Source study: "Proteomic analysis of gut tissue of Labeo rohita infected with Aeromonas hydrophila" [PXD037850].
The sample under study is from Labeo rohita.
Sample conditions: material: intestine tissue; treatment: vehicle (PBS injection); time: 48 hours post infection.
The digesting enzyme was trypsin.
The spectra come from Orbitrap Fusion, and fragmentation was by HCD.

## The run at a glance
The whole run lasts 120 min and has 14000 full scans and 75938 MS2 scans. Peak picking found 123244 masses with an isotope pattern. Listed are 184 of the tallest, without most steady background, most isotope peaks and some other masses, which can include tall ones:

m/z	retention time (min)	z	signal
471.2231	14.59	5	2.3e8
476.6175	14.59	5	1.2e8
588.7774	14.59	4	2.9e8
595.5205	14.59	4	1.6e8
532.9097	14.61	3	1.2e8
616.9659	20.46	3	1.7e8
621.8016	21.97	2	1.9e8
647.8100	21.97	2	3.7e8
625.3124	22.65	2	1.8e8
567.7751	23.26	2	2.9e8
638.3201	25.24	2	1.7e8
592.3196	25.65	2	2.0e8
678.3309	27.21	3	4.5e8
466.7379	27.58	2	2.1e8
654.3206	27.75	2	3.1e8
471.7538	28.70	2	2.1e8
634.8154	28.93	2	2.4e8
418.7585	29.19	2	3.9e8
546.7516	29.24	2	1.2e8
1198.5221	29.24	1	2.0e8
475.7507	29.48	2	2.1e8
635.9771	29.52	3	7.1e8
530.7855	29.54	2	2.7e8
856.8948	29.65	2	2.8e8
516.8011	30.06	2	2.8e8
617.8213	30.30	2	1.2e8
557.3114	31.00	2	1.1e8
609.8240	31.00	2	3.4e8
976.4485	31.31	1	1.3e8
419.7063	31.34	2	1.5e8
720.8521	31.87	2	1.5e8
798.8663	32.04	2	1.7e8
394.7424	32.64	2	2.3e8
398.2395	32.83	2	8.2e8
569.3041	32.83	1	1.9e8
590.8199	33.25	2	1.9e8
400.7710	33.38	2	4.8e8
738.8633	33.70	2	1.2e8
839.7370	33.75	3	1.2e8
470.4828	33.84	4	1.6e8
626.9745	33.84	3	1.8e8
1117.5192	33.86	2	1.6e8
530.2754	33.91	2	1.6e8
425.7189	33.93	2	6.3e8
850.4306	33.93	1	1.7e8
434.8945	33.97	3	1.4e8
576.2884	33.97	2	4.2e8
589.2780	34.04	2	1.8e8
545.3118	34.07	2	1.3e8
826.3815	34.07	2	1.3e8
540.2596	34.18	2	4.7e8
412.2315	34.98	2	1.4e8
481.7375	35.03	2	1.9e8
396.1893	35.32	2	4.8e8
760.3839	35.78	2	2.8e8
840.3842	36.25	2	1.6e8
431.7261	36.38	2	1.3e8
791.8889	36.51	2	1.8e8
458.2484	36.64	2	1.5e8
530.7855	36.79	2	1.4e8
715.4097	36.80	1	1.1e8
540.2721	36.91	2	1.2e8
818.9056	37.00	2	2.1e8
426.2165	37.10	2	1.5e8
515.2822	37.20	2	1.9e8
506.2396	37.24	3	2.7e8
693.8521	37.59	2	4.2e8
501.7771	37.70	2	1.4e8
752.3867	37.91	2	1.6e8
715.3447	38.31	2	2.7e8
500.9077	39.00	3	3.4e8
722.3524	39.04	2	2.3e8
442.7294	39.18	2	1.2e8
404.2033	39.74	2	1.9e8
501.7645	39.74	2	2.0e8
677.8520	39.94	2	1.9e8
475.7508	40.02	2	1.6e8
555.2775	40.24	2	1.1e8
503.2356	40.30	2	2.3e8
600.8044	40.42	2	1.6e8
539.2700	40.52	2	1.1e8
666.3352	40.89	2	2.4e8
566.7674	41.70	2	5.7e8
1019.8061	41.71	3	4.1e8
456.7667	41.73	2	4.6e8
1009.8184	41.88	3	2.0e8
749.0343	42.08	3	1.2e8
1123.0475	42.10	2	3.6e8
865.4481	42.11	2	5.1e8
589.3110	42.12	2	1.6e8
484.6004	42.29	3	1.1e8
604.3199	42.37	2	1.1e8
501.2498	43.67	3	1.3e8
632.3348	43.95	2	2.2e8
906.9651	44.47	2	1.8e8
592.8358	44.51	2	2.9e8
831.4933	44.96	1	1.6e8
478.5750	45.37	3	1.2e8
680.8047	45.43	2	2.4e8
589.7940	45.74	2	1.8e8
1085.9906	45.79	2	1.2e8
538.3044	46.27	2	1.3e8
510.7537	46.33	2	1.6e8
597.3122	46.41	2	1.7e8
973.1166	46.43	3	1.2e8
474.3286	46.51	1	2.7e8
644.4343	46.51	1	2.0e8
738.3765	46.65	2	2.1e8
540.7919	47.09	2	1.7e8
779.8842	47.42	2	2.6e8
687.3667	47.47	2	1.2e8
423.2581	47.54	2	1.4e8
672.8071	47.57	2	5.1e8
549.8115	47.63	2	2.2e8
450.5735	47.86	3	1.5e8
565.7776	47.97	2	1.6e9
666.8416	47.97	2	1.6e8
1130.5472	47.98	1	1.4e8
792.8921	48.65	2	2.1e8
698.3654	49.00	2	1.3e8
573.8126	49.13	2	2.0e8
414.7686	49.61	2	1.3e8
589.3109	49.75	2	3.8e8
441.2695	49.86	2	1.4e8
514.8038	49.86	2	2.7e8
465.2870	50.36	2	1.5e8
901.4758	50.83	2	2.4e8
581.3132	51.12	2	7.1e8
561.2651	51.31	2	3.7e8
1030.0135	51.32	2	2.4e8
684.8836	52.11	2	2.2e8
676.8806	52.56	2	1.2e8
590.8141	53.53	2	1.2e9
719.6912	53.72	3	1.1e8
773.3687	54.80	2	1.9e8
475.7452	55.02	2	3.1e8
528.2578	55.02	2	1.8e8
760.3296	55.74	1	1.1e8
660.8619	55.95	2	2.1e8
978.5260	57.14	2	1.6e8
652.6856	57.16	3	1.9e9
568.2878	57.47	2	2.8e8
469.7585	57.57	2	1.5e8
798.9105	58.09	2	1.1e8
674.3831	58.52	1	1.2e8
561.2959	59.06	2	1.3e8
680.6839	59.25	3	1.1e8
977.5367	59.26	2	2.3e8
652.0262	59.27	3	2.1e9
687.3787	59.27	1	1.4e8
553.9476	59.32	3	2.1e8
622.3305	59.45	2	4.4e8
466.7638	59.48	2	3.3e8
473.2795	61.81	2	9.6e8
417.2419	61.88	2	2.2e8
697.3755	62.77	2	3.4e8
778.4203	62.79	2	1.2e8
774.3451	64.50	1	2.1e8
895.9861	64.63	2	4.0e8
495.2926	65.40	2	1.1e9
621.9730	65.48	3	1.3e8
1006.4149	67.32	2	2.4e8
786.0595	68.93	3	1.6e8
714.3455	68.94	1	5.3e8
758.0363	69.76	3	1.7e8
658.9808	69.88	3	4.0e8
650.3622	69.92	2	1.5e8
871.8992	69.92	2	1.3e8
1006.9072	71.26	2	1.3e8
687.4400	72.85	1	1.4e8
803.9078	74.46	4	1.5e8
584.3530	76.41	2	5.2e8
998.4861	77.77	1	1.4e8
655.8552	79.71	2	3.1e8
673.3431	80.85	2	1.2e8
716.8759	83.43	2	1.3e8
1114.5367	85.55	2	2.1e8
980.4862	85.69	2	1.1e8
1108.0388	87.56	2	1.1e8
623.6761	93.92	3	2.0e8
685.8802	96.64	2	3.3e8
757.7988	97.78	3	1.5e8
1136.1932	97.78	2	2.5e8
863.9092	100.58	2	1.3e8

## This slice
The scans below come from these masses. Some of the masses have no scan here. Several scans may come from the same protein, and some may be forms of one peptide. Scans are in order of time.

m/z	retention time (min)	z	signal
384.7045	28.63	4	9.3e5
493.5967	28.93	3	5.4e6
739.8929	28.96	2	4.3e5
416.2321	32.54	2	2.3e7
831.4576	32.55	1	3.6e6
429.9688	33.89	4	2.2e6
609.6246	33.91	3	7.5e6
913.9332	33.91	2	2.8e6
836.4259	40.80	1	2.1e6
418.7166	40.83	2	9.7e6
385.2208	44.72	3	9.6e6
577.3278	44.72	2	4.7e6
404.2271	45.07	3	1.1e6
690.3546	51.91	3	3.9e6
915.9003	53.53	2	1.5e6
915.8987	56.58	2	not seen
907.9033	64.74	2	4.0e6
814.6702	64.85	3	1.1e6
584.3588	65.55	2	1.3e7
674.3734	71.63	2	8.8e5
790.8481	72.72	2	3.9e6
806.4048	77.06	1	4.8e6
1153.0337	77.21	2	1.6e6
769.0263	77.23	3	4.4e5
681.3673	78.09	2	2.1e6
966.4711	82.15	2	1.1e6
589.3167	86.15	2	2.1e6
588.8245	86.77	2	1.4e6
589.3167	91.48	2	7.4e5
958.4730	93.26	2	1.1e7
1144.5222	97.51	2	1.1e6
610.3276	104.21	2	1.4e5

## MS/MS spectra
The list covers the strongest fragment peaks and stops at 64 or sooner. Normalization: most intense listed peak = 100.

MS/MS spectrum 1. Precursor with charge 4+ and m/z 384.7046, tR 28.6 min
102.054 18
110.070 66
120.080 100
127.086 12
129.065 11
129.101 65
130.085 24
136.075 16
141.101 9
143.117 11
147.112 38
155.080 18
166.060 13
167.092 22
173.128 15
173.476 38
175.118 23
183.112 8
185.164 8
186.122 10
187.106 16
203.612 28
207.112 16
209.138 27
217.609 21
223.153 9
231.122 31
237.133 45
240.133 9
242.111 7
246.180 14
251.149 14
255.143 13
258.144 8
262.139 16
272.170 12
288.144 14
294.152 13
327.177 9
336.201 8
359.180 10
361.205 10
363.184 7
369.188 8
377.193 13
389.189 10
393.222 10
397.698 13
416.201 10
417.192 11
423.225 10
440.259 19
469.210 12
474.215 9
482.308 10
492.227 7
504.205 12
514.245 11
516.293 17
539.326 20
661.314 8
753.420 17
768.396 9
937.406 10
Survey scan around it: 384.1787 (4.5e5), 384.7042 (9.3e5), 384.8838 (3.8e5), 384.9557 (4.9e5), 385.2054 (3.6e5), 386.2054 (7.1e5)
Ion assignments:
m/z 102.054: a1
m/z 110.070: imm(H)
m/z 120.080: imm(F)
m/z 129.101: y1-H2O
m/z 130.085: y1-NH3
m/z 147.112: y1
m/z 240.133: b2-H2O
m/z 242.111: internal PGS
m/z 246.180: y2
m/z 258.144: b2
m/z 377.193: b3-H2O
m/z 393.222: internal VVH(cam)
m/z 440.259: y3
m/z 504.205: internal PGSFD
m/z 539.326: y4
m/z 753.420: y6
m/z 768.396: precursor^2+
Candidate sequences: {"EKHPGSFDVVH(cam)VK": "90%"}
Protein: 40S ribosomal protein S4 (ROHU_004524, A0A498NLU9)

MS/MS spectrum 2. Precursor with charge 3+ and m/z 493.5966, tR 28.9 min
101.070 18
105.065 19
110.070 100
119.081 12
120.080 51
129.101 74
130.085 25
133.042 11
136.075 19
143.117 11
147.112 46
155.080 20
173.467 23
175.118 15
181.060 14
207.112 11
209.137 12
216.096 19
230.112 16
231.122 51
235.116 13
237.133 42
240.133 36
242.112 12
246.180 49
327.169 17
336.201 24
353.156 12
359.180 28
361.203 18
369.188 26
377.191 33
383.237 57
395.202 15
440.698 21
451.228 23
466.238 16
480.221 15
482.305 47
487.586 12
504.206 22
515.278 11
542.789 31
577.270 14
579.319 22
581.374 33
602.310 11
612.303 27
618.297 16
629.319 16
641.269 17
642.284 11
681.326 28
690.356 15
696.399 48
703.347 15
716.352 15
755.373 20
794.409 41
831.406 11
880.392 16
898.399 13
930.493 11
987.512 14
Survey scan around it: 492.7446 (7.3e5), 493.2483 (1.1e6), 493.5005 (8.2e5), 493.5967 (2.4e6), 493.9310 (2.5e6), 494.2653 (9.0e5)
Relative to scan 1, the neutral mass is about 57.02 Da lighter. Shared peaks include scan 1's y1 and y2. Moved by the same mass: that scan's y3 to 383.237, y4 to 482.305, y6 to 696.399.
Ion assignments:
m/z 110.070: imm(H)
m/z 120.080: imm(F)
m/z 129.101: y1-H2O
m/z 130.085: y1-NH3
m/z 147.112: y1
m/z 155.080: internal PG
m/z 209.137: internal VH-CO
m/z 235.116: internal HP
m/z 237.133: internal VH
m/z 240.133: b2-H2O
m/z 242.112: internal PGS
m/z 246.180: y2
m/z 336.201: internal VVH
m/z 377.191: b3-H2O
m/z 383.237: y3
m/z 395.202: b3
m/z 440.698: b8-H2O^2+
m/z 451.228: internal DVVH
m/z 482.305: y4
m/z 487.586: precursor-H2O^3+
m/z 504.206: internal PGSFD
m/z 542.789: y10^2+
m/z 581.374: y5
m/z 602.310: y11-H2O^2+
m/z 618.297: b6-H2O
m/z 696.399: y6
m/z 880.392: b8-H2O
m/z 898.399: b8
m/z 930.493: y8
m/z 987.512: y9
Candidate sequences: {"EKHPGSFDVVHVK": "99%"}
Protein: 40S ribosomal protein S4 (ROHU_004524, A0A498NLU9)

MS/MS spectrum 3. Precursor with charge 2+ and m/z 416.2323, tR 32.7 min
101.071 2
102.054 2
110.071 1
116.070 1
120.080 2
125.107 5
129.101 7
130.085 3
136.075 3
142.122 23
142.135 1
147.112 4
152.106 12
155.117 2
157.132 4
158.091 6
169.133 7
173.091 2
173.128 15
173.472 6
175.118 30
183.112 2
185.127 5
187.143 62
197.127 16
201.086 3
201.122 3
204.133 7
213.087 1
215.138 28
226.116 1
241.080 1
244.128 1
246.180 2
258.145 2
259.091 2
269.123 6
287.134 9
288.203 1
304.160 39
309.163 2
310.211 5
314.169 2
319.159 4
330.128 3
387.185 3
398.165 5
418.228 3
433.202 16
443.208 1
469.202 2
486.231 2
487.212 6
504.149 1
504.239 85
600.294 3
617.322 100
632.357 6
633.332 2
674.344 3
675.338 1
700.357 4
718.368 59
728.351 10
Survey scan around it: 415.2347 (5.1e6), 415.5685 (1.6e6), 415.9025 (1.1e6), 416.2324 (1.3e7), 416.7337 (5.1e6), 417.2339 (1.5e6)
Ion assignments:
m/z 102.054: imm(E)
m/z 157.132: internal IA-CO
m/z 158.091: y1-NH3
m/z 173.091: internal AE-CO
m/z 175.118: y1
m/z 185.127: internal IA
m/z 187.143: a2
m/z 197.127: b2-H2O
m/z 201.086: internal AE
m/z 215.138: b2
m/z 241.080: internal EE-H2O
m/z 259.091: internal EE
m/z 287.134: y2-NH3
m/z 304.160: y2
m/z 309.163: y5^2+
m/z 310.211: b3-H2O
m/z 314.169: internal IAE
m/z 330.128: internal AEE
m/z 433.202: y3
m/z 443.208: internal IAEE
m/z 486.231: y4-H2O
m/z 487.212: y4-NH3
m/z 504.239: y4
m/z 600.294: y5-NH3
m/z 617.322: y5
m/z 700.357: y6-H2O
m/z 718.368: y6
Candidate sequences: {"LTIAEER": "99%"}
Protein: 40S ribosomal protein S4 (ROHU_004524, A0A498NLU9)

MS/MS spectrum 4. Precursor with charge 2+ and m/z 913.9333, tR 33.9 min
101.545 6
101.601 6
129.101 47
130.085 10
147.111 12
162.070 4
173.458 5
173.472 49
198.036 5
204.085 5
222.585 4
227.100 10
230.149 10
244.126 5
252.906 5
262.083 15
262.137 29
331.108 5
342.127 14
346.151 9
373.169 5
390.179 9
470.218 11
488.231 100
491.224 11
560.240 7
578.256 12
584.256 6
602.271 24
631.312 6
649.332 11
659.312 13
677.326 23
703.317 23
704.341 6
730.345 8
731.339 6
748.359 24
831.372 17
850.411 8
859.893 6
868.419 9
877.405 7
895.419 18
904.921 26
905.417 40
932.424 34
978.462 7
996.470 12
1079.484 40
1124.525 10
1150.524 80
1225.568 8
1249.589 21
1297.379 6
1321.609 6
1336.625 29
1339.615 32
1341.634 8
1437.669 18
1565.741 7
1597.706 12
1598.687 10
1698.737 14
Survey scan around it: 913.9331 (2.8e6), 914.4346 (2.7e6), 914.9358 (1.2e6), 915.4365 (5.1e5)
Ion assignments:
m/z 129.101: y1-H2O
m/z 130.085: y1-NH3
m/z 147.111: y1
m/z 227.100: internal PE
m/z 230.149: b2
m/z 244.126: y2-H2O
m/z 262.083: internal TC(cam)
m/z 262.137: y2
m/z 342.127: internal PED
m/z 373.169: y3-H2O
m/z 390.179: b3
m/z 470.218: y4-H2O
m/z 488.231: y4
m/z 491.224: b4
m/z 560.240: b5-H2O
m/z 578.256: b5
m/z 584.256: y5-H2O
m/z 602.271: y5
m/z 659.312: b6-H2O
m/z 677.326: b6
m/z 703.317: y6
m/z 730.345: b7-H2O
m/z 731.339: b7-NH3
m/z 748.359: b7
m/z 831.372: y7
m/z 877.405: b8-H2O
m/z 895.419: b8
m/z 904.921: precursor-H2O^2+
m/z 905.417: precursor-NH3^2+
m/z 932.424: y8
m/z 978.462: b9-H2O
m/z 996.470: b9
m/z 1079.484: y9
m/z 1124.525: b10
m/z 1150.524: y10
m/z 1225.568: b11
m/z 1249.589: y11
m/z 1321.609: b12-H2O
m/z 1336.625: y12
m/z 1339.615: b12
m/z 1437.669: y13
m/z 1597.706: y14
m/z 1698.737: y15
Candidate sequences: {"KTC(cam)TSVAFTQTNPEDK": "99%"}
Protein: 60S ribosomal protein L7a (ROHU_030687, A0A498LPH1)

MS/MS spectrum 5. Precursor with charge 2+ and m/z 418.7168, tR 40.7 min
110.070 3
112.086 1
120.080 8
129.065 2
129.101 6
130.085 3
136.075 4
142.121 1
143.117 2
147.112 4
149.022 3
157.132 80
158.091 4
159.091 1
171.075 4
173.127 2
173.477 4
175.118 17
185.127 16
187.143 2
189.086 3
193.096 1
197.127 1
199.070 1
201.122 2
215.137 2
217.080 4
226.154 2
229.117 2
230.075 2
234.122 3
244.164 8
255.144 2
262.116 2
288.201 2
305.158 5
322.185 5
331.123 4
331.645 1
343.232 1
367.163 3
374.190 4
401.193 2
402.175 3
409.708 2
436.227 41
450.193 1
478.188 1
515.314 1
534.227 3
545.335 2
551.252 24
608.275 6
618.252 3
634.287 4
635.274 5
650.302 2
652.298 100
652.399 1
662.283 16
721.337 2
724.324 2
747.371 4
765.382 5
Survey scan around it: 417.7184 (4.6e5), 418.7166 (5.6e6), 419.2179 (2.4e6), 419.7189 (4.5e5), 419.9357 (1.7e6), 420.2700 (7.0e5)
Ion assignments:
m/z 112.086: imm(R-NH3)
m/z 120.080: imm(F)
m/z 157.132: a2
m/z 158.091: y1-NH3
m/z 175.118: y1
m/z 185.127: b2
m/z 187.143: internal LT-CO
m/z 189.086: internal TD-CO
m/z 197.127: internal LT-H2O
m/z 199.070: internal TD-H2O
m/z 215.137: internal LT
m/z 217.080: internal TD
m/z 230.075: internal DN
m/z 234.122: internal NF-CO
m/z 262.116: internal NF
m/z 305.158: y2-NH3
m/z 322.185: y2
m/z 331.123: internal TDN
m/z 374.190: y6-H2O^2+
m/z 409.708: precursor-H2O^2+
m/z 436.227: y3
m/z 478.188: internal TDNF
m/z 534.227: y4-NH3
m/z 551.252: y4
m/z 634.287: y5-H2O
m/z 635.274: y5-NH3
m/z 652.298: y5
m/z 747.371: y6-H2O
m/z 765.382: y6
Candidate sequences: {"ALTDNFR": "99%"}
Protein: Sorcin-like isoform X1 (ROHU_015517, A0A498NPI3)

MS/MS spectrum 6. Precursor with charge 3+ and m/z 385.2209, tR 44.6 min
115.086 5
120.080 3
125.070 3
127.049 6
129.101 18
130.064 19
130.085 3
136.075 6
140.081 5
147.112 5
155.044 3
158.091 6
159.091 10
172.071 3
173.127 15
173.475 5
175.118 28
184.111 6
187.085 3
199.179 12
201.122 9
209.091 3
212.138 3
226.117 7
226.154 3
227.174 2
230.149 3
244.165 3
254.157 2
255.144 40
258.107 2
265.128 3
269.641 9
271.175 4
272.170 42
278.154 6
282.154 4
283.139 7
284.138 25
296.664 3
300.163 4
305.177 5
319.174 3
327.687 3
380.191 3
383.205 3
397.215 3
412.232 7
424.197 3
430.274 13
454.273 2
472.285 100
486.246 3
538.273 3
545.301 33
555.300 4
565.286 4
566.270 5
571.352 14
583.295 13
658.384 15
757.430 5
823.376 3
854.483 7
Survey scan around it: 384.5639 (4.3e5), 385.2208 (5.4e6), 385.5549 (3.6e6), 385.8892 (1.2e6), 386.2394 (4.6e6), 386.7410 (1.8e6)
Ion assignments:
m/z 155.044: b2-NH3
m/z 158.091: y1-NH3
m/z 159.091: imm(W)
m/z 172.071: b2
m/z 173.127: internal SL-CO
m/z 175.118: y1
m/z 201.122: internal SL
m/z 226.154: internal KP
m/z 255.144: y2-NH3
m/z 272.170: y2
m/z 282.154: b3-H2O
m/z 283.139: b3-NH3
m/z 284.138: internal PW
m/z 300.163: b3
m/z 380.191: b4-NH3
m/z 383.205: internal PWV
m/z 397.215: b4
m/z 412.232: internal KPW
m/z 454.273: y4-H2O
m/z 472.285: y4
m/z 555.300: a5
m/z 565.286: b5-H2O
m/z 566.270: b5-NH3
m/z 571.352: y5
m/z 583.295: b5
m/z 757.430: y6
m/z 854.483: y7
Candidate sequences: {"GNKPWVSLPR": "99%"}
Protein: 40S ribosomal protein S4 (ROHU_004524, A0A498NLU9)

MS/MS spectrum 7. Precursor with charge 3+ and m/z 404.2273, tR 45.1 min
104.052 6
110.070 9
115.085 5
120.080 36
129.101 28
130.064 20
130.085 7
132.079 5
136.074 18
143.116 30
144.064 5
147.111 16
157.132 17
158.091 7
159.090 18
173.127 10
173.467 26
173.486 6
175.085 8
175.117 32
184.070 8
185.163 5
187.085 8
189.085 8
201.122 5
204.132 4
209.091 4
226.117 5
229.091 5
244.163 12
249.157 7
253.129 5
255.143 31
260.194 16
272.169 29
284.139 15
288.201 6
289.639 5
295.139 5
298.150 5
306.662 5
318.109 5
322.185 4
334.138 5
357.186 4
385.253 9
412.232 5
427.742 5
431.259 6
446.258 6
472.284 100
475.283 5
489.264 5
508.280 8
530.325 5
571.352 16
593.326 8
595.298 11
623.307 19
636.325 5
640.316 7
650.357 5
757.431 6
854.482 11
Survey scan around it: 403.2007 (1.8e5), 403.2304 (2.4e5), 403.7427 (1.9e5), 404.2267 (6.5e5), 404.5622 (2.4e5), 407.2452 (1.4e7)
Relative to scan 6, this peptide measures about 57.02 Da heavier. The peaks in common include scan 6's y1, y2, y4, y5, y6 and y7. Shifted by that mass: scan 6's b2 to 229.091, b3 to 357.186, b5 to 640.316.
Ion assignments:
m/z 158.091: y1-NH3
m/z 159.090: imm(W)
m/z 175.117: y1
m/z 229.091: b2
m/z 255.143: y2-NH3
m/z 272.169: y2
m/z 357.186: b3
m/z 385.253: y3
m/z 412.232: internal KPW
m/z 427.742: y7^2+
m/z 472.284: y4
m/z 571.352: y5
m/z 640.316: b5
m/z 757.431: y6
m/z 854.482: y7
Candidate sequences: {"(cam)-GNKPWVSLPR": "70%"}
Protein: 40S ribosomal protein S4 (ROHU_004524, A0A498NLU9), if the peptide is right

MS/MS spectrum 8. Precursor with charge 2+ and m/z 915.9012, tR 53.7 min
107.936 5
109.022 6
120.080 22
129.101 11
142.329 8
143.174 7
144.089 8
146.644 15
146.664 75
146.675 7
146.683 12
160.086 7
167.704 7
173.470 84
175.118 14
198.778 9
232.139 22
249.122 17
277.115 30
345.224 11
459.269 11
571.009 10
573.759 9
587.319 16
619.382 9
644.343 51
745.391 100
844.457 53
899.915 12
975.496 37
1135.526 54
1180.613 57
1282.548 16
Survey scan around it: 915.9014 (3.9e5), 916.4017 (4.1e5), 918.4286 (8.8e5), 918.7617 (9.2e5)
Ion assignments:
m/z 120.080: imm(F)
m/z 175.118: y1
m/z 232.139: y2
m/z 249.122: a2
m/z 277.115: b2
m/z 345.224: y3
m/z 459.269: y4
m/z 587.319: y6
m/z 644.343: y7
m/z 745.391: y8
m/z 844.457: y9
m/z 975.496: y10
m/z 1135.526: y11
m/z 1282.548: y12
Candidate sequences: {"FETGNM(ox)C(cam)MVTGGANLGR": "99%"}
Protein: 40S ribosomal protein S4 (ROHU_004524, A0A498NLU9)

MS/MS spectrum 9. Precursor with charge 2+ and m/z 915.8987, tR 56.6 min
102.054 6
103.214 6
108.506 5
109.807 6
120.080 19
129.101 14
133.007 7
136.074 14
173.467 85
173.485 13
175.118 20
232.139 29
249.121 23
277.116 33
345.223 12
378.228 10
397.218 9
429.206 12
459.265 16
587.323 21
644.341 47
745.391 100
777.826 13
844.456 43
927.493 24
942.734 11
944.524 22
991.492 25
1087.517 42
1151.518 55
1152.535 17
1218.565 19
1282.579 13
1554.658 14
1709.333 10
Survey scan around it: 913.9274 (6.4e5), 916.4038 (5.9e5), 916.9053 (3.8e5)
The same precursor as scan 8, but 3 min later. A modification may sit on another residue here, which would move the fragments between the two sites. The peaks in common include that scan's y1, y2, y3, y4, y6, y7, y8 and y9.
Ion assignments:
m/z 102.054: imm(E)
m/z 120.080: imm(F)
m/z 175.118: y1
m/z 232.139: y2
m/z 249.121: a2
m/z 277.116: b2
m/z 345.223: y3
m/z 459.265: y4
m/z 587.323: y6
m/z 644.341: y7
m/z 745.391: y8
m/z 844.456: y9
m/z 927.493: y10-CH4SO
m/z 991.492: y10
m/z 1087.517: y11-CH4SO
m/z 1151.518: y11
m/z 1218.565: y12-CH4SO
m/z 1554.658: y15
Candidate sequences: {"FETGNMC(cam)M(ox)VTGGANLGR": "99%"}
Protein: 40S ribosomal protein S4 (ROHU_004524, A0A498NLU9)

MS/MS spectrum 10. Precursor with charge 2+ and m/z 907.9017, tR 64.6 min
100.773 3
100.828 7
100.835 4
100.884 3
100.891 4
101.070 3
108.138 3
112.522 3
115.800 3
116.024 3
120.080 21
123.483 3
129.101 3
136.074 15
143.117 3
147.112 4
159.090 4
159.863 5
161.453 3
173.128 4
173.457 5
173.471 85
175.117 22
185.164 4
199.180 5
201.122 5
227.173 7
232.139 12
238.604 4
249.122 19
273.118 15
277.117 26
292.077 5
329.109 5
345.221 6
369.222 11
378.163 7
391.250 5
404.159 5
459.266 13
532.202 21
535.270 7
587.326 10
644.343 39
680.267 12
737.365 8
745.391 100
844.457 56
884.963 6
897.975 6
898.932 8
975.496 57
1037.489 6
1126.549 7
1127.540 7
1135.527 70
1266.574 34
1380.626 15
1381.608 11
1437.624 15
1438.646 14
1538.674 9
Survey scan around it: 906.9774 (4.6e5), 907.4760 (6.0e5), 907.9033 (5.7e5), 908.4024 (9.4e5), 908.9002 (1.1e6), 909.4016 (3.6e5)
Against scan 9, the neutral mass is about 15.99 Da lighter. The peaks in common include scan 9's y1, y2, y3, y4, y6, y7, y8 and y9. Shifted by that mass: scan 9's y10 to 975.496, y11 to 1135.527, y15 to 1538.674.
Ion assignments:
m/z 120.080: imm(F)
m/z 173.128: internal VT-CO
m/z 175.117: y1
m/z 201.122: internal VT
m/z 232.139: y2
m/z 249.122: a2
m/z 273.118: internal TGN
m/z 277.117: b2
m/z 292.077: internal MC(cam)
m/z 345.221: y3
m/z 378.163: b3
m/z 404.159: internal TGNM
m/z 459.266: y4
m/z 532.202: b5-NH3
m/z 587.326: y6
m/z 644.343: y7
m/z 680.267: b6
m/z 745.391: y8
m/z 844.457: y9
m/z 975.496: y10
m/z 1135.527: y11
m/z 1266.574: y12
m/z 1380.626: y13
m/z 1437.624: y14
m/z 1538.674: y15
Candidate sequences: {"FETGNMC(cam)MVTGGANLGR": "99%"}
Protein: 40S ribosomal protein S4 (ROHU_004524, A0A498NLU9)

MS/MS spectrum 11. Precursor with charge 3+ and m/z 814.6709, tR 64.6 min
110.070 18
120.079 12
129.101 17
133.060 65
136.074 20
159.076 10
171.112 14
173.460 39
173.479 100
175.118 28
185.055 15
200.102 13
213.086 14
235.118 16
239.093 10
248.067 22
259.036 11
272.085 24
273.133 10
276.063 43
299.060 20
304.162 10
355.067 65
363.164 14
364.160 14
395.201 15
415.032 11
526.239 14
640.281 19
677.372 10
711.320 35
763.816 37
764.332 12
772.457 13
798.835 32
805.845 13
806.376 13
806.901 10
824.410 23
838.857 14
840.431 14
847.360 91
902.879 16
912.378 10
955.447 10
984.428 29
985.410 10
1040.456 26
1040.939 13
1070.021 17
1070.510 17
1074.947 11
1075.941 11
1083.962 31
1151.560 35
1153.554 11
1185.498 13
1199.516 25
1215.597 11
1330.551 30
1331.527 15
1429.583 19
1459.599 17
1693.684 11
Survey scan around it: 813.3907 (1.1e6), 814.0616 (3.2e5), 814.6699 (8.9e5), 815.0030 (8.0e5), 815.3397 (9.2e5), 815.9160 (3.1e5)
Ion assignments:
m/z 110.070: imm(H)
m/z 136.074: imm(Y)
m/z 159.076: internal GT
m/z 175.118: y1
m/z 235.118: internal PH
m/z 248.067: a2
m/z 276.063: b2
m/z 364.160: internal EPH
m/z 395.201: y3
m/z 526.239: y4
m/z 640.281: y5
m/z 711.320: y6
m/z 798.835: y13^2+
m/z 824.410: y7
m/z 847.360: y14^2+
m/z 902.879: y15-H2O^2+
m/z 984.428: y8
m/z 1040.456: y18^2+
m/z 1074.947: y19-H2O^2+
m/z 1083.962: y19^2+
m/z 1199.516: y10
m/z 1330.551: y11
m/z 1459.599: y12
Candidate sequences: {"DC(cam)SGTVEPHEMSQC(cam)LANMGYR": "99%"}
Protein: Sorcin-like isoform X1 (ROHU_015517, A0A498NPI3)

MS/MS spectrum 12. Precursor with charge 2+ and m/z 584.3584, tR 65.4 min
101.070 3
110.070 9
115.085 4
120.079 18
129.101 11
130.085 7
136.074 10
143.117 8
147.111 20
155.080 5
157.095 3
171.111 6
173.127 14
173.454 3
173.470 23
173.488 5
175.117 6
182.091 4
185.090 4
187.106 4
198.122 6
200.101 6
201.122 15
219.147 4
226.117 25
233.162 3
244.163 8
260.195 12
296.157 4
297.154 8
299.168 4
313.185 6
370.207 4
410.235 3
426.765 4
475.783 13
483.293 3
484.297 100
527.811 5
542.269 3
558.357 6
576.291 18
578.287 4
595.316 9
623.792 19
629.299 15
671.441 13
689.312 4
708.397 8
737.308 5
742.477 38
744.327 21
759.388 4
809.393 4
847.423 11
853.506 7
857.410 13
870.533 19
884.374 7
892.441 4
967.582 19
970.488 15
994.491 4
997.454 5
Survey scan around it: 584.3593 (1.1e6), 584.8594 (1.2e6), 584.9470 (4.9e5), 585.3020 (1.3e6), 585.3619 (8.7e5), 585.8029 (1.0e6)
Ion assignments:
m/z 101.070: imm(Q)
m/z 129.101: y1-H2O
m/z 130.085: y1-NH3
m/z 147.111: y1
m/z 157.095: internal SP-CO
m/z 173.127: a2
m/z 185.090: internal SP
m/z 198.122: internal PQ-CO
m/z 201.122: b2
m/z 226.117: internal PQ
m/z 260.195: y2
m/z 297.154: internal PQA
m/z 299.168: internal ALN
m/z 370.207: internal ALNA
m/z 410.235: internal PQAL
m/z 475.783: y9-NH3^2+
m/z 484.297: y9^2+
m/z 527.811: y10^2+
m/z 558.357: y5
m/z 595.316: internal PQALNA
m/z 671.441: y6
m/z 742.477: y7
m/z 853.506: y8-NH3
m/z 870.533: y8
m/z 967.582: y9
Candidate sequences: {"ISPQALNAIIK": "99%"}
Protein: Sorcin-like isoform X1 (ROHU_015517, A0A498NPI3)
Likely co-fragmented peptide: QALLDSGYFR, charge 2, m/z 585.30; its peaks: y1 175.117, b2 200.101, b3 313.185, y4 542.269, y5 629.299, y6 744.327, y7 857.410, y8 970.488

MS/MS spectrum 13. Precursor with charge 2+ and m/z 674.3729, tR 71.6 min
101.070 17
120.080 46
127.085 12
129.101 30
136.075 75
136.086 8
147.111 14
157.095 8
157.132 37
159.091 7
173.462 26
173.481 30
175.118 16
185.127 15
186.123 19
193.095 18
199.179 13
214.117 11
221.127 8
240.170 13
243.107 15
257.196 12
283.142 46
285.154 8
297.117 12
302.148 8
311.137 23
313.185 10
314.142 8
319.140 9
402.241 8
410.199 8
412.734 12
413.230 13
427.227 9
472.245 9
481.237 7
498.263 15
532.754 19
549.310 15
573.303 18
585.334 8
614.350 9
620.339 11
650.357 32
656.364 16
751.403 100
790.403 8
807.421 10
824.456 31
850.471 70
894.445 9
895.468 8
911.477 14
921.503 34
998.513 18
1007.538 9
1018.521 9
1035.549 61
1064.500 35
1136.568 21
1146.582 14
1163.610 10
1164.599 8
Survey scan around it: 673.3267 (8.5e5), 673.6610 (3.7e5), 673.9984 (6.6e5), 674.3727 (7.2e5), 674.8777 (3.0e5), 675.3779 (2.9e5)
Ion assignments:
m/z 101.070: imm(Q)
m/z 120.080: imm(F)
m/z 157.132: a2
m/z 175.118: y1
m/z 185.127: b2
m/z 243.107: internal QN
m/z 285.154: internal NAV
m/z 313.185: b3
m/z 314.142: internal QNA
m/z 402.241: y3
m/z 410.199: b4-NH3
m/z 427.227: b4
m/z 481.237: b5-NH3
m/z 498.263: b5
m/z 549.310: y4
m/z 573.303: y10-H2O^2+
m/z 650.357: y5
m/z 751.403: y6
m/z 850.471: y7
m/z 921.503: y8
m/z 1018.521: y9-NH3
m/z 1035.549: y9
m/z 1146.582: y10-NH3
m/z 1163.610: y10
Candidate sequences: {"ALQNAVTTFLNR": "99%"}
Protein: Hepatocyte growth factor-regulated tyrosine kinase substrate (ROHU_025658, A0A498L6D4)

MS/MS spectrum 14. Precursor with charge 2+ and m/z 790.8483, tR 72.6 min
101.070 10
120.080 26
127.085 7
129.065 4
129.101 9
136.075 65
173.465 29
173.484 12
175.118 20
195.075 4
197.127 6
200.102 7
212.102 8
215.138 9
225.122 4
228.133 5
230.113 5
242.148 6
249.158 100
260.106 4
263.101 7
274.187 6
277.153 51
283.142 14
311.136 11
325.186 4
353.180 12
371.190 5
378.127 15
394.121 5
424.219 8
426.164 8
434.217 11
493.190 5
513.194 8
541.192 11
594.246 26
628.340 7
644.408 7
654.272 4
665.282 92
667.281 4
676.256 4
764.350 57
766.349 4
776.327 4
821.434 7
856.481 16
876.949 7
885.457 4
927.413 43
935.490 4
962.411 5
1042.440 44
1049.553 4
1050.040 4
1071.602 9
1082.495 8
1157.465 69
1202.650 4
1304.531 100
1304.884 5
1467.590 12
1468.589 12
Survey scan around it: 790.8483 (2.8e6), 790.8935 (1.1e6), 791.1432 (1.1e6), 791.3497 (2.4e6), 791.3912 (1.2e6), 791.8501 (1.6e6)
Ion assignments:
m/z 120.080: imm(F)
m/z 136.075: imm(Y)
m/z 175.118: y1
m/z 249.158: a2
m/z 260.106: internal C(cam)V
m/z 263.101: internal FD
m/z 274.187: y2
m/z 277.153: b2
m/z 283.142: internal YF-CO
m/z 311.136: internal YF
m/z 378.127: internal FDD
m/z 394.121: internal DDY
m/z 424.219: b3
m/z 426.164: internal YFD
m/z 434.217: y3
m/z 493.190: internal DDYV
m/z 541.192: internal YFDD
m/z 594.246: y4
m/z 654.272: b5
m/z 665.282: y5
m/z 764.350: y6
m/z 927.413: y7
m/z 1042.440: y8
m/z 1157.465: y9
m/z 1304.531: y10
m/z 1467.590: y11
m/z 1468.589: y11 isotope
Candidate sequences: {"IYFDDYVAC(cam)C(cam)VR": "99%"}
Protein: Sorcin-like isoform X1 (ROHU_015517, A0A498NPI3)

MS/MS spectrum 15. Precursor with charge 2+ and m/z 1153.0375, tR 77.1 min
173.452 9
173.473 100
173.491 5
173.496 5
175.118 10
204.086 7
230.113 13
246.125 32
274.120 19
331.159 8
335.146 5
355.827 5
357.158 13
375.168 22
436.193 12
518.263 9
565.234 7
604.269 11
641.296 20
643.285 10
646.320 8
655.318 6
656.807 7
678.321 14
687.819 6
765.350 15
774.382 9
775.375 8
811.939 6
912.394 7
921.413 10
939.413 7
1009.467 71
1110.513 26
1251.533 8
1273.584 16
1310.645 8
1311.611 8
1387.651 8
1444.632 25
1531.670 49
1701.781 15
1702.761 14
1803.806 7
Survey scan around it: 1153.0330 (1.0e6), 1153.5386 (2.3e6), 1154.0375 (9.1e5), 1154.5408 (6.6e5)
Ion assignments:
m/z 175.118: y1
m/z 230.113: internal TQ
m/z 246.125: a2
m/z 274.120: b2
m/z 331.159: internal TQT
m/z 335.146: y2
m/z 357.158: b3-H2O
m/z 375.168: b3
m/z 436.193: y3
m/z 565.234: y4
m/z 604.269: b5
m/z 643.285: b6-H2O
m/z 678.321: y5
m/z 765.350: y6
m/z 774.382: b7
m/z 1009.467: y8
m/z 1110.513: y9
m/z 1273.584: y10
m/z 1444.632: y12
m/z 1531.670: y13
m/z 1701.781: y15
Candidate sequences: {"C(cam)LTQTGISGNYTPFSLETC(cam)R": "99%"}
Protein: Sorcin-like isoform X1 (ROHU_015517, A0A498NPI3)

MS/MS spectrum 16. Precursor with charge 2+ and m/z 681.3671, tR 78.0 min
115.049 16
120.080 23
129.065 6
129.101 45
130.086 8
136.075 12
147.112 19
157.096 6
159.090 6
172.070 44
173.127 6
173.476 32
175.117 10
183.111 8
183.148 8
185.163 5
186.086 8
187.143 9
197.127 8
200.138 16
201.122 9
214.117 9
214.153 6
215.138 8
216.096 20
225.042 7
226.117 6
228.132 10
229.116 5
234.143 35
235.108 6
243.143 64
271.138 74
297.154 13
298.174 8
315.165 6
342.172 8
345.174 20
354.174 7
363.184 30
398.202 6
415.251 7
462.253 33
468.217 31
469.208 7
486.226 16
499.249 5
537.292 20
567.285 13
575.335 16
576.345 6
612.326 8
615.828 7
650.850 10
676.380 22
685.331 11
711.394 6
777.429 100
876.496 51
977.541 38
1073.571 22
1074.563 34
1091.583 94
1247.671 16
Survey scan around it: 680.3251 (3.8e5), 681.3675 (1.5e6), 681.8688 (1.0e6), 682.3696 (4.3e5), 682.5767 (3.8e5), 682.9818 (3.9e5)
Ion assignments:
m/z 115.049: b1
m/z 129.101: y1-H2O
m/z 130.086: y1-NH3
m/z 147.112: y1
m/z 157.096: internal GV
m/z 172.070: b2
m/z 173.127: internal TV-CO
m/z 183.111: internal TV-H2O
m/z 187.143: internal TL-CO
m/z 197.127: internal TL-H2O
m/z 201.122: internal TV
m/z 214.117: internal VN
m/z 215.138: internal TL
m/z 216.096: internal NT
m/z 229.116: internal VE
m/z 234.143: y2
m/z 243.143: a3
m/z 271.138: b3
m/z 297.154: internal VNT-H2O
m/z 315.165: internal VNT
m/z 345.174: y3-H2O
m/z 363.184: y3
m/z 415.251: internal VTTL
m/z 462.253: y4
m/z 468.217: b5-H2O
m/z 486.226: b5
m/z 537.292: y10-H2O^2+
m/z 567.285: b6-H2O
m/z 575.335: y5
m/z 615.828: y12-NH3^2+
m/z 676.380: y6
m/z 777.429: y7
m/z 876.496: y8
m/z 977.541: y9
m/z 1073.571: y10-H2O
m/z 1074.563: y10-NH3
m/z 1091.583: y10
m/z 1247.671: y12
Candidate sequences: {"(carb)-AGVNTVTTLVESK": "90%"}
Protein: 60S ribosomal protein L7a (ROHU_030687, A0A498LPH1)

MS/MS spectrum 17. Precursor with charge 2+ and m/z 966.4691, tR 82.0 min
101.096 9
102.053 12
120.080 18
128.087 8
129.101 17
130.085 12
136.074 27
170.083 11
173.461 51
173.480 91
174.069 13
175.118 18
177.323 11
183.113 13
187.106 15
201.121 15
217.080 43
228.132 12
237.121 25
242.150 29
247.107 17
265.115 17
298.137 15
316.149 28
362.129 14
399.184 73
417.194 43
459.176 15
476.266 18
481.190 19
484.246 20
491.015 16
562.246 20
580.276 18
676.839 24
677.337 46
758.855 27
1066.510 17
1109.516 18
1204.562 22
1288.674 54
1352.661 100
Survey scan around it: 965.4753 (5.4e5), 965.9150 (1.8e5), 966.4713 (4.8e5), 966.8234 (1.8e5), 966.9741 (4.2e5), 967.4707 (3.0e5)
Ion assignments:
m/z 102.053: imm(E)
m/z 120.080: imm(F)
m/z 129.101: y1-H2O
m/z 130.085: y1-NH3
m/z 136.074: imm(Y)
m/z 217.080: b2
m/z 298.137: b3-H2O
m/z 316.149: b3
m/z 399.184: b4-H2O
m/z 417.194: b4
m/z 476.266: y4
m/z 562.246: b5-H2O
m/z 676.839: y12^2+
m/z 1288.674: y12-CH4SO
m/z 1352.661: y12
Candidate sequences: {"TDVTYPTGFM(ox)DVISIEK": "90%"}
Protein: 40S ribosomal protein S4 (ROHU_004524, A0A498NLU9)

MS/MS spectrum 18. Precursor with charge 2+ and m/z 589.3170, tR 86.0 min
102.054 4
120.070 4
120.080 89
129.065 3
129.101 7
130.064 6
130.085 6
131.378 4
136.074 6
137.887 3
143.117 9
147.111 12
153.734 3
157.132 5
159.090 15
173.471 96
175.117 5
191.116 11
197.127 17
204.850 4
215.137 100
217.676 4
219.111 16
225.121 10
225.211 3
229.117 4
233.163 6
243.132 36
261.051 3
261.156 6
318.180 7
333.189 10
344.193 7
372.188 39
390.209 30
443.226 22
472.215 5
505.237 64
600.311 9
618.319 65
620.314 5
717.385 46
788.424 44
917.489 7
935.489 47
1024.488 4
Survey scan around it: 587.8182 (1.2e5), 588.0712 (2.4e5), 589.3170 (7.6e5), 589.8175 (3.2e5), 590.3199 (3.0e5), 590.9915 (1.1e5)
Ion assignments:
m/z 102.054: a1
m/z 120.080: imm(F)
m/z 129.101: y1-H2O
m/z 130.085: y1-NH3
m/z 147.111: y1
m/z 159.090: imm(W)
m/z 191.116: internal FA-CO
m/z 215.137: a2
m/z 219.111: internal FA
m/z 225.121: b2-H2O
m/z 229.117: internal LN(deam)
m/z 233.163: internal LF-CO
m/z 243.132: b2
m/z 261.156: internal LF
m/z 318.180: internal FAV
m/z 333.189: y2
m/z 372.188: b3-H2O
m/z 390.209: y3
m/z 443.226: b4-H2O
m/z 472.215: internal LN(deam)GW
m/z 505.237: y4
m/z 618.319: y5
m/z 717.385: y6
m/z 935.489: y8
Candidate sequences: {"ELFAVLN(deam)GWK": "99%"}
Protein: Sorcin-like isoform X1 (ROHU_015517, A0A498NPI3)

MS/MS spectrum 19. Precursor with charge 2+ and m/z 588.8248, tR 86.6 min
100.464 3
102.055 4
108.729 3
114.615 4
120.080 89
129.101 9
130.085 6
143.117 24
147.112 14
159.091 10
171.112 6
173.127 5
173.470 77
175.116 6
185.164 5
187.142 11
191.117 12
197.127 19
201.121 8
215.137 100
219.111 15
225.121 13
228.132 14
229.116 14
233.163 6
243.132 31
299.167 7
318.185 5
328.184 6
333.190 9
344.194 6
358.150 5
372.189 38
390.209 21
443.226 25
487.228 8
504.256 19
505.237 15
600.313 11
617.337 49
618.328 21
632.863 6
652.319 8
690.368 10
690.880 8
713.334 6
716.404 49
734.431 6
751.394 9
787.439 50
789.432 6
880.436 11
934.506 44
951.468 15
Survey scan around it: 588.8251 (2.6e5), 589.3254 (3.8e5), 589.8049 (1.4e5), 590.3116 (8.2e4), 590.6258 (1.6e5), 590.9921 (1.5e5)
Against scan 18, the neutral mass is about 0.98 Da lighter. The peaks in common include that scan's b2, y1, y2 and y3. Shifted by that mass: that scan's y4 to 504.256, y5 to 617.337, y6 to 716.404, y8 to 934.506.
Ion assignments:
m/z 102.055: a1
m/z 120.080: imm(F)
m/z 129.101: y1-H2O
m/z 130.085: y1-NH3
m/z 143.117: internal AV-CO
m/z 147.112: y1
m/z 159.091: imm(W)
m/z 171.112: internal AV
m/z 191.117: internal FA-CO
m/z 215.137: a2
m/z 219.111: internal FA
m/z 225.121: b2-H2O
m/z 228.132: internal LN
m/z 243.132: b2
m/z 333.190: y2
m/z 358.150: internal NGW
m/z 372.189: b3-H2O
m/z 390.209: y3
m/z 443.226: b4-H2O
m/z 487.228: y4-NH3
m/z 504.256: y4
m/z 600.313: y5-NH3
m/z 617.337: y5
m/z 716.404: y6
m/z 934.506: y8
Candidate sequences: {"ELFAVLNGWK": "99%"}
Protein: Sorcin-like isoform X1 (ROHU_015517, A0A498NPI3)

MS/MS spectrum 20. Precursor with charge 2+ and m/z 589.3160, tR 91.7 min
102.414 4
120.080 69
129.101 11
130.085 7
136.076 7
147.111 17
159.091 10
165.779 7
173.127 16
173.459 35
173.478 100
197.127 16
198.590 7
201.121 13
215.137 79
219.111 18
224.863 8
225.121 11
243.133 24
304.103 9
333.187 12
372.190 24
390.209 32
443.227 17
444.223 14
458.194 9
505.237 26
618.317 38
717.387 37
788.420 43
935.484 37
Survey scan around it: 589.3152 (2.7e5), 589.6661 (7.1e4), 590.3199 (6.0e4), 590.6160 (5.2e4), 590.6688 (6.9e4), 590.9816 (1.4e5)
The same precursor as scan 18, but 6 min later. Shared peaks include scan 18's b2, y1, y2, y4, y5, y6 and y8.
Ion assignments:
m/z 120.080: imm(F)
m/z 129.101: y1-H2O
m/z 130.085: y1-NH3
m/z 147.111: y1
m/z 159.091: imm(W)
m/z 215.137: a2
m/z 219.111: internal FA
m/z 225.121: b2-H2O
m/z 243.133: b2
m/z 333.187: y2
m/z 372.190: b3-H2O
m/z 390.209: b3
m/z 443.227: b4-H2O
m/z 505.237: y4
m/z 618.317: y5
m/z 717.387: y6
m/z 788.420: b7
m/z 935.484: y8
Candidate sequences: {"ELFAVLN(deam)GWK": "99%"}
Protein: Sorcin-like isoform X1 (ROHU_015517, A0A498NPI3)

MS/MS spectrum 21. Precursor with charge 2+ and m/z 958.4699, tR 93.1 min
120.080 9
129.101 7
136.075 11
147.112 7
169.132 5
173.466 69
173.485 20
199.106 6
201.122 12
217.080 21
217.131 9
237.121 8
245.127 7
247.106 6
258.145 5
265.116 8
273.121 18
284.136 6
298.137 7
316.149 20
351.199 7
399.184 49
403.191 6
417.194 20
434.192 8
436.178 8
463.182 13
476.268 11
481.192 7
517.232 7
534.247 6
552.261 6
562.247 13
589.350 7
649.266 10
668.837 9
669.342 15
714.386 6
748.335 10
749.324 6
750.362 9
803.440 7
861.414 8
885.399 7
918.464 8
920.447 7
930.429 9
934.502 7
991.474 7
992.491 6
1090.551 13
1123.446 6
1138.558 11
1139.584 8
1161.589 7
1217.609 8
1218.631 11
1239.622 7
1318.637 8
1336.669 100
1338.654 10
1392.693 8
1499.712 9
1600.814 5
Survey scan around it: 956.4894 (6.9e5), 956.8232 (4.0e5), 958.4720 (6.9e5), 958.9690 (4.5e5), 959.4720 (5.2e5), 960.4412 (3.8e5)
Against scan 17, this peptide measures about 16.00 Da lighter. Shared peaks include that scan's b2, b3, b4 and y4. Moved by the same mass, divided by the ion's charge: scan 17's y12 to 1336.669, y12^2+ to 668.837.
Ion assignments:
m/z 120.080: imm(F)
m/z 129.101: y1-H2O
m/z 136.075: imm(Y)
m/z 147.112: y1
m/z 199.106: internal PT
m/z 201.122: internal VT
m/z 217.080: b2
m/z 237.121: internal TY-CO
m/z 247.106: internal TY-H2O
m/z 258.145: y2-H2O
m/z 265.116: internal TY
m/z 298.137: b3-H2O
m/z 316.149: b3
m/z 399.184: b4-H2O
m/z 417.194: b4
m/z 476.268: y4
m/z 562.247: b5-H2O
m/z 589.350: y5
m/z 668.837: y12^2+
m/z 750.362: y13^2+
m/z 803.440: y7
m/z 1138.558: y10
m/z 1239.622: y11
m/z 1336.669: y12
m/z 1499.712: y13
Candidate sequences: {"TDVTYPTGFMDVISIEK": "99%"}
Protein: 40S ribosomal protein S4 (ROHU_004524, A0A498NLU9)

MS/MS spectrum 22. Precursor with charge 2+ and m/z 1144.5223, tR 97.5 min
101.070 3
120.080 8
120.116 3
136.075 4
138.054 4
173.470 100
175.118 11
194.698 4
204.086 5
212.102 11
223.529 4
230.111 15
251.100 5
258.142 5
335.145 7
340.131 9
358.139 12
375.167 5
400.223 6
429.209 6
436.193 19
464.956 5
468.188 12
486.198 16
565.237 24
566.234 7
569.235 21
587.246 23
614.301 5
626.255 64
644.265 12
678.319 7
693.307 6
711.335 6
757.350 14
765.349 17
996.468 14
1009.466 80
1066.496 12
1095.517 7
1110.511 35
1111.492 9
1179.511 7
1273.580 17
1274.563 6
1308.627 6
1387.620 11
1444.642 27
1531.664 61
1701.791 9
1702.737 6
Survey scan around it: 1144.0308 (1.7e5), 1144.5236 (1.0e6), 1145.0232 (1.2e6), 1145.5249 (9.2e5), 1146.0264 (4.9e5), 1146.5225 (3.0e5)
Compared with scan 15, the neutral mass is about 17.03 Da lighter. Recurring here: scan 15's y5, y6, y8, y9, y10, y12, y13 and y15. Moved by the same mass: scan 15's b3 to 358.139, b5 to 587.246, b7 to 757.350.
Ion assignments:
m/z 101.070: imm(Q)
m/z 120.080: imm(F)
m/z 136.075: imm(Y)
m/z 175.118: y1
m/z 212.102: internal TQ-H2O
m/z 230.111: internal TQ
m/z 258.142: internal GIS
m/z 335.145: y2
m/z 340.131: b3-H2O
m/z 358.139: b3
m/z 436.193: y3
m/z 468.188: b4-H2O
m/z 486.198: b4
m/z 565.237: y4
m/z 569.235: b5-H2O
m/z 587.246: b5
m/z 626.255: b6-H2O
m/z 644.265: b6
m/z 678.319: y5
m/z 757.350: b7
m/z 765.349: y6
m/z 1009.466: y8
m/z 1110.511: y9
m/z 1273.580: y10
m/z 1387.620: y11
m/z 1444.642: y12
m/z 1531.664: y13
m/z 1701.791: y15
Candidate sequences: {"C(pyrocam)LTQTGISGNYTPFSLETC(cam)R": "70%"}
Protein: Sorcin-like isoform X1 (ROHU_015517, A0A498NPI3), if the peptide is right

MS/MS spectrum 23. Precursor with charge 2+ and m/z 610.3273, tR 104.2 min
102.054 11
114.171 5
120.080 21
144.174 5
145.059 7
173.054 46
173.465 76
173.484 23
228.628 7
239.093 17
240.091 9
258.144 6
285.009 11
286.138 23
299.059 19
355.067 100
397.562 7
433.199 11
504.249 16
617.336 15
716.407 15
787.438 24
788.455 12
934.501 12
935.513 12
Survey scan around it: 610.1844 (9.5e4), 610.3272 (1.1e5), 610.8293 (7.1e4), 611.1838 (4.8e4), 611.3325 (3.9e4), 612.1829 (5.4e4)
Compared with scan 19, the neutral mass is about 43.01 Da heavier. Recurring here: scan 19's y5 and y8. Moved by the same mass: that scan's b2 to 286.138.
Ion assignments:
m/z 102.054: imm(E)
m/z 120.080: imm(F)
m/z 145.059: a1
m/z 173.054: b1
m/z 258.144: a2
m/z 286.138: b2
m/z 433.199: b3
m/z 504.249: b4
m/z 617.336: y5
m/z 716.407: b6
m/z 787.438: y7
m/z 934.501: y8
Candidate sequences: {"(carb)-ELFAVLNGWK": "90%"}
Protein: Sorcin-like isoform X1 (ROHU_015517, A0A498NPI3)

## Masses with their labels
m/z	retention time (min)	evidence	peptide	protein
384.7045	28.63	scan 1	EKHPGSFDVVH(cam)VK	40S ribosomal protein S4 (A0A498NLU9)
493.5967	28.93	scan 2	EKHPGSFDVVHVK	40S ribosomal protein S4 (A0A498NLU9)
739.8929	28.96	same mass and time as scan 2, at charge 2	EKHPGSFDVVHVK	40S ribosomal protein S4 (A0A498NLU9)
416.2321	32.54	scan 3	LTIAEER	40S ribosomal protein S4 (A0A498NLU9)
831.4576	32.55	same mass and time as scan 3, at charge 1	LTIAEER	40S ribosomal protein S4 (A0A498NLU9)
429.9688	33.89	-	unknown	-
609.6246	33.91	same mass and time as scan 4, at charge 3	KTC(cam)TSVAFTQTNPEDK	60S ribosomal protein L7a (A0A498LPH1)
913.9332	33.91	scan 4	KTC(cam)TSVAFTQTNPEDK	60S ribosomal protein L7a (A0A498LPH1)
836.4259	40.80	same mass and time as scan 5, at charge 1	ALTDNFR	Sorcin-like isoform X1 (A0A498NPI3)
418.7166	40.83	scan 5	ALTDNFR	Sorcin-like isoform X1 (A0A498NPI3)
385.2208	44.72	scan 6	GNKPWVSLPR	40S ribosomal protein S4 (A0A498NLU9)
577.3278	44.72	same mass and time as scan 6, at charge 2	GNKPWVSLPR	40S ribosomal protein S4 (A0A498NLU9)
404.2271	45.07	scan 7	(cam)-GNKPWVSLPR (uncertain)	40S ribosomal protein S4 (A0A498NLU9), if the peptide is right
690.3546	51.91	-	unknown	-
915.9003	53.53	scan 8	FETGNM(ox)C(cam)MVTGGANLGR	40S ribosomal protein S4 (A0A498NLU9)
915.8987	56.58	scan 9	FETGNMC(cam)M(ox)VTGGANLGR	40S ribosomal protein S4 (A0A498NLU9)
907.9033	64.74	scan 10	FETGNMC(cam)MVTGGANLGR	40S ribosomal protein S4 (A0A498NLU9)
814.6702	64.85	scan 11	DC(cam)SGTVEPHEMSQC(cam)LANMGYR	Sorcin-like isoform X1 (A0A498NPI3)
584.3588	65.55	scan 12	ISPQALNAIIK	Sorcin-like isoform X1 (A0A498NPI3)
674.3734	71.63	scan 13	ALQNAVTTFLNR	Hepatocyte growth factor-regulated tyrosine kinase substrate (A0A498L6D4)
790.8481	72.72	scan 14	IYFDDYVAC(cam)C(cam)VR	Sorcin-like isoform X1 (A0A498NPI3)
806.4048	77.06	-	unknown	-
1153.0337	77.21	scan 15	C(cam)LTQTGISGNYTPFSLETC(cam)R	Sorcin-like isoform X1 (A0A498NPI3)
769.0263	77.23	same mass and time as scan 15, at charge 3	C(cam)LTQTGISGNYTPFSLETC(cam)R	Sorcin-like isoform X1 (A0A498NPI3)
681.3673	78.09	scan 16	(carb)-AGVNTVTTLVESK	60S ribosomal protein L7a (A0A498LPH1)
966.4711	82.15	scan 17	TDVTYPTGFM(ox)DVISIEK	40S ribosomal protein S4 (A0A498NLU9)
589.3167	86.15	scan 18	ELFAVLN(deam)GWK	Sorcin-like isoform X1 (A0A498NPI3)
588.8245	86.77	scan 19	ELFAVLNGWK	Sorcin-like isoform X1 (A0A498NPI3)
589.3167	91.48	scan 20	ELFAVLN(deam)GWK	Sorcin-like isoform X1 (A0A498NPI3)
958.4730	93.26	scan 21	TDVTYPTGFMDVISIEK	40S ribosomal protein S4 (A0A498NLU9)
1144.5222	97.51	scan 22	C(pyrocam)LTQTGISGNYTPFSLETC(cam)R (uncertain)	Sorcin-like isoform X1 (A0A498NPI3), if the peptide is right
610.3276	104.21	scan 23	(carb)-ELFAVLNGWK	Sorcin-like isoform X1 (A0A498NPI3)

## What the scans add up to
- Scans 1, 2, 3, 6, 8, 9, 10, 17 and 21: 5 peptides of 40S ribosomal protein S4 (ROHU_004524, A0A498NLU9). These scans cover residues 78-94, 175-191, 199-211, 231-240 and 246-252 of its 263 residues. Scan 7 may belong here too.
- Scans 4 and 16: 2 peptides of 60S ribosomal protein L7a (ROHU_030687, A0A498LPH1). These scans cover residues 138-150 and 197-212 of its 266 residues.
- Scans 5, 11, 12, 14, 15, 18, 19, 20 and 23: 6 peptides of Sorcin-like isoform X1 (ROHU_015517, A0A498NPI3). These scans cover residues 85-104, 125-134, 143-174, 182-193 and 196-202 of its 226 residues. Scan 22 may belong here too.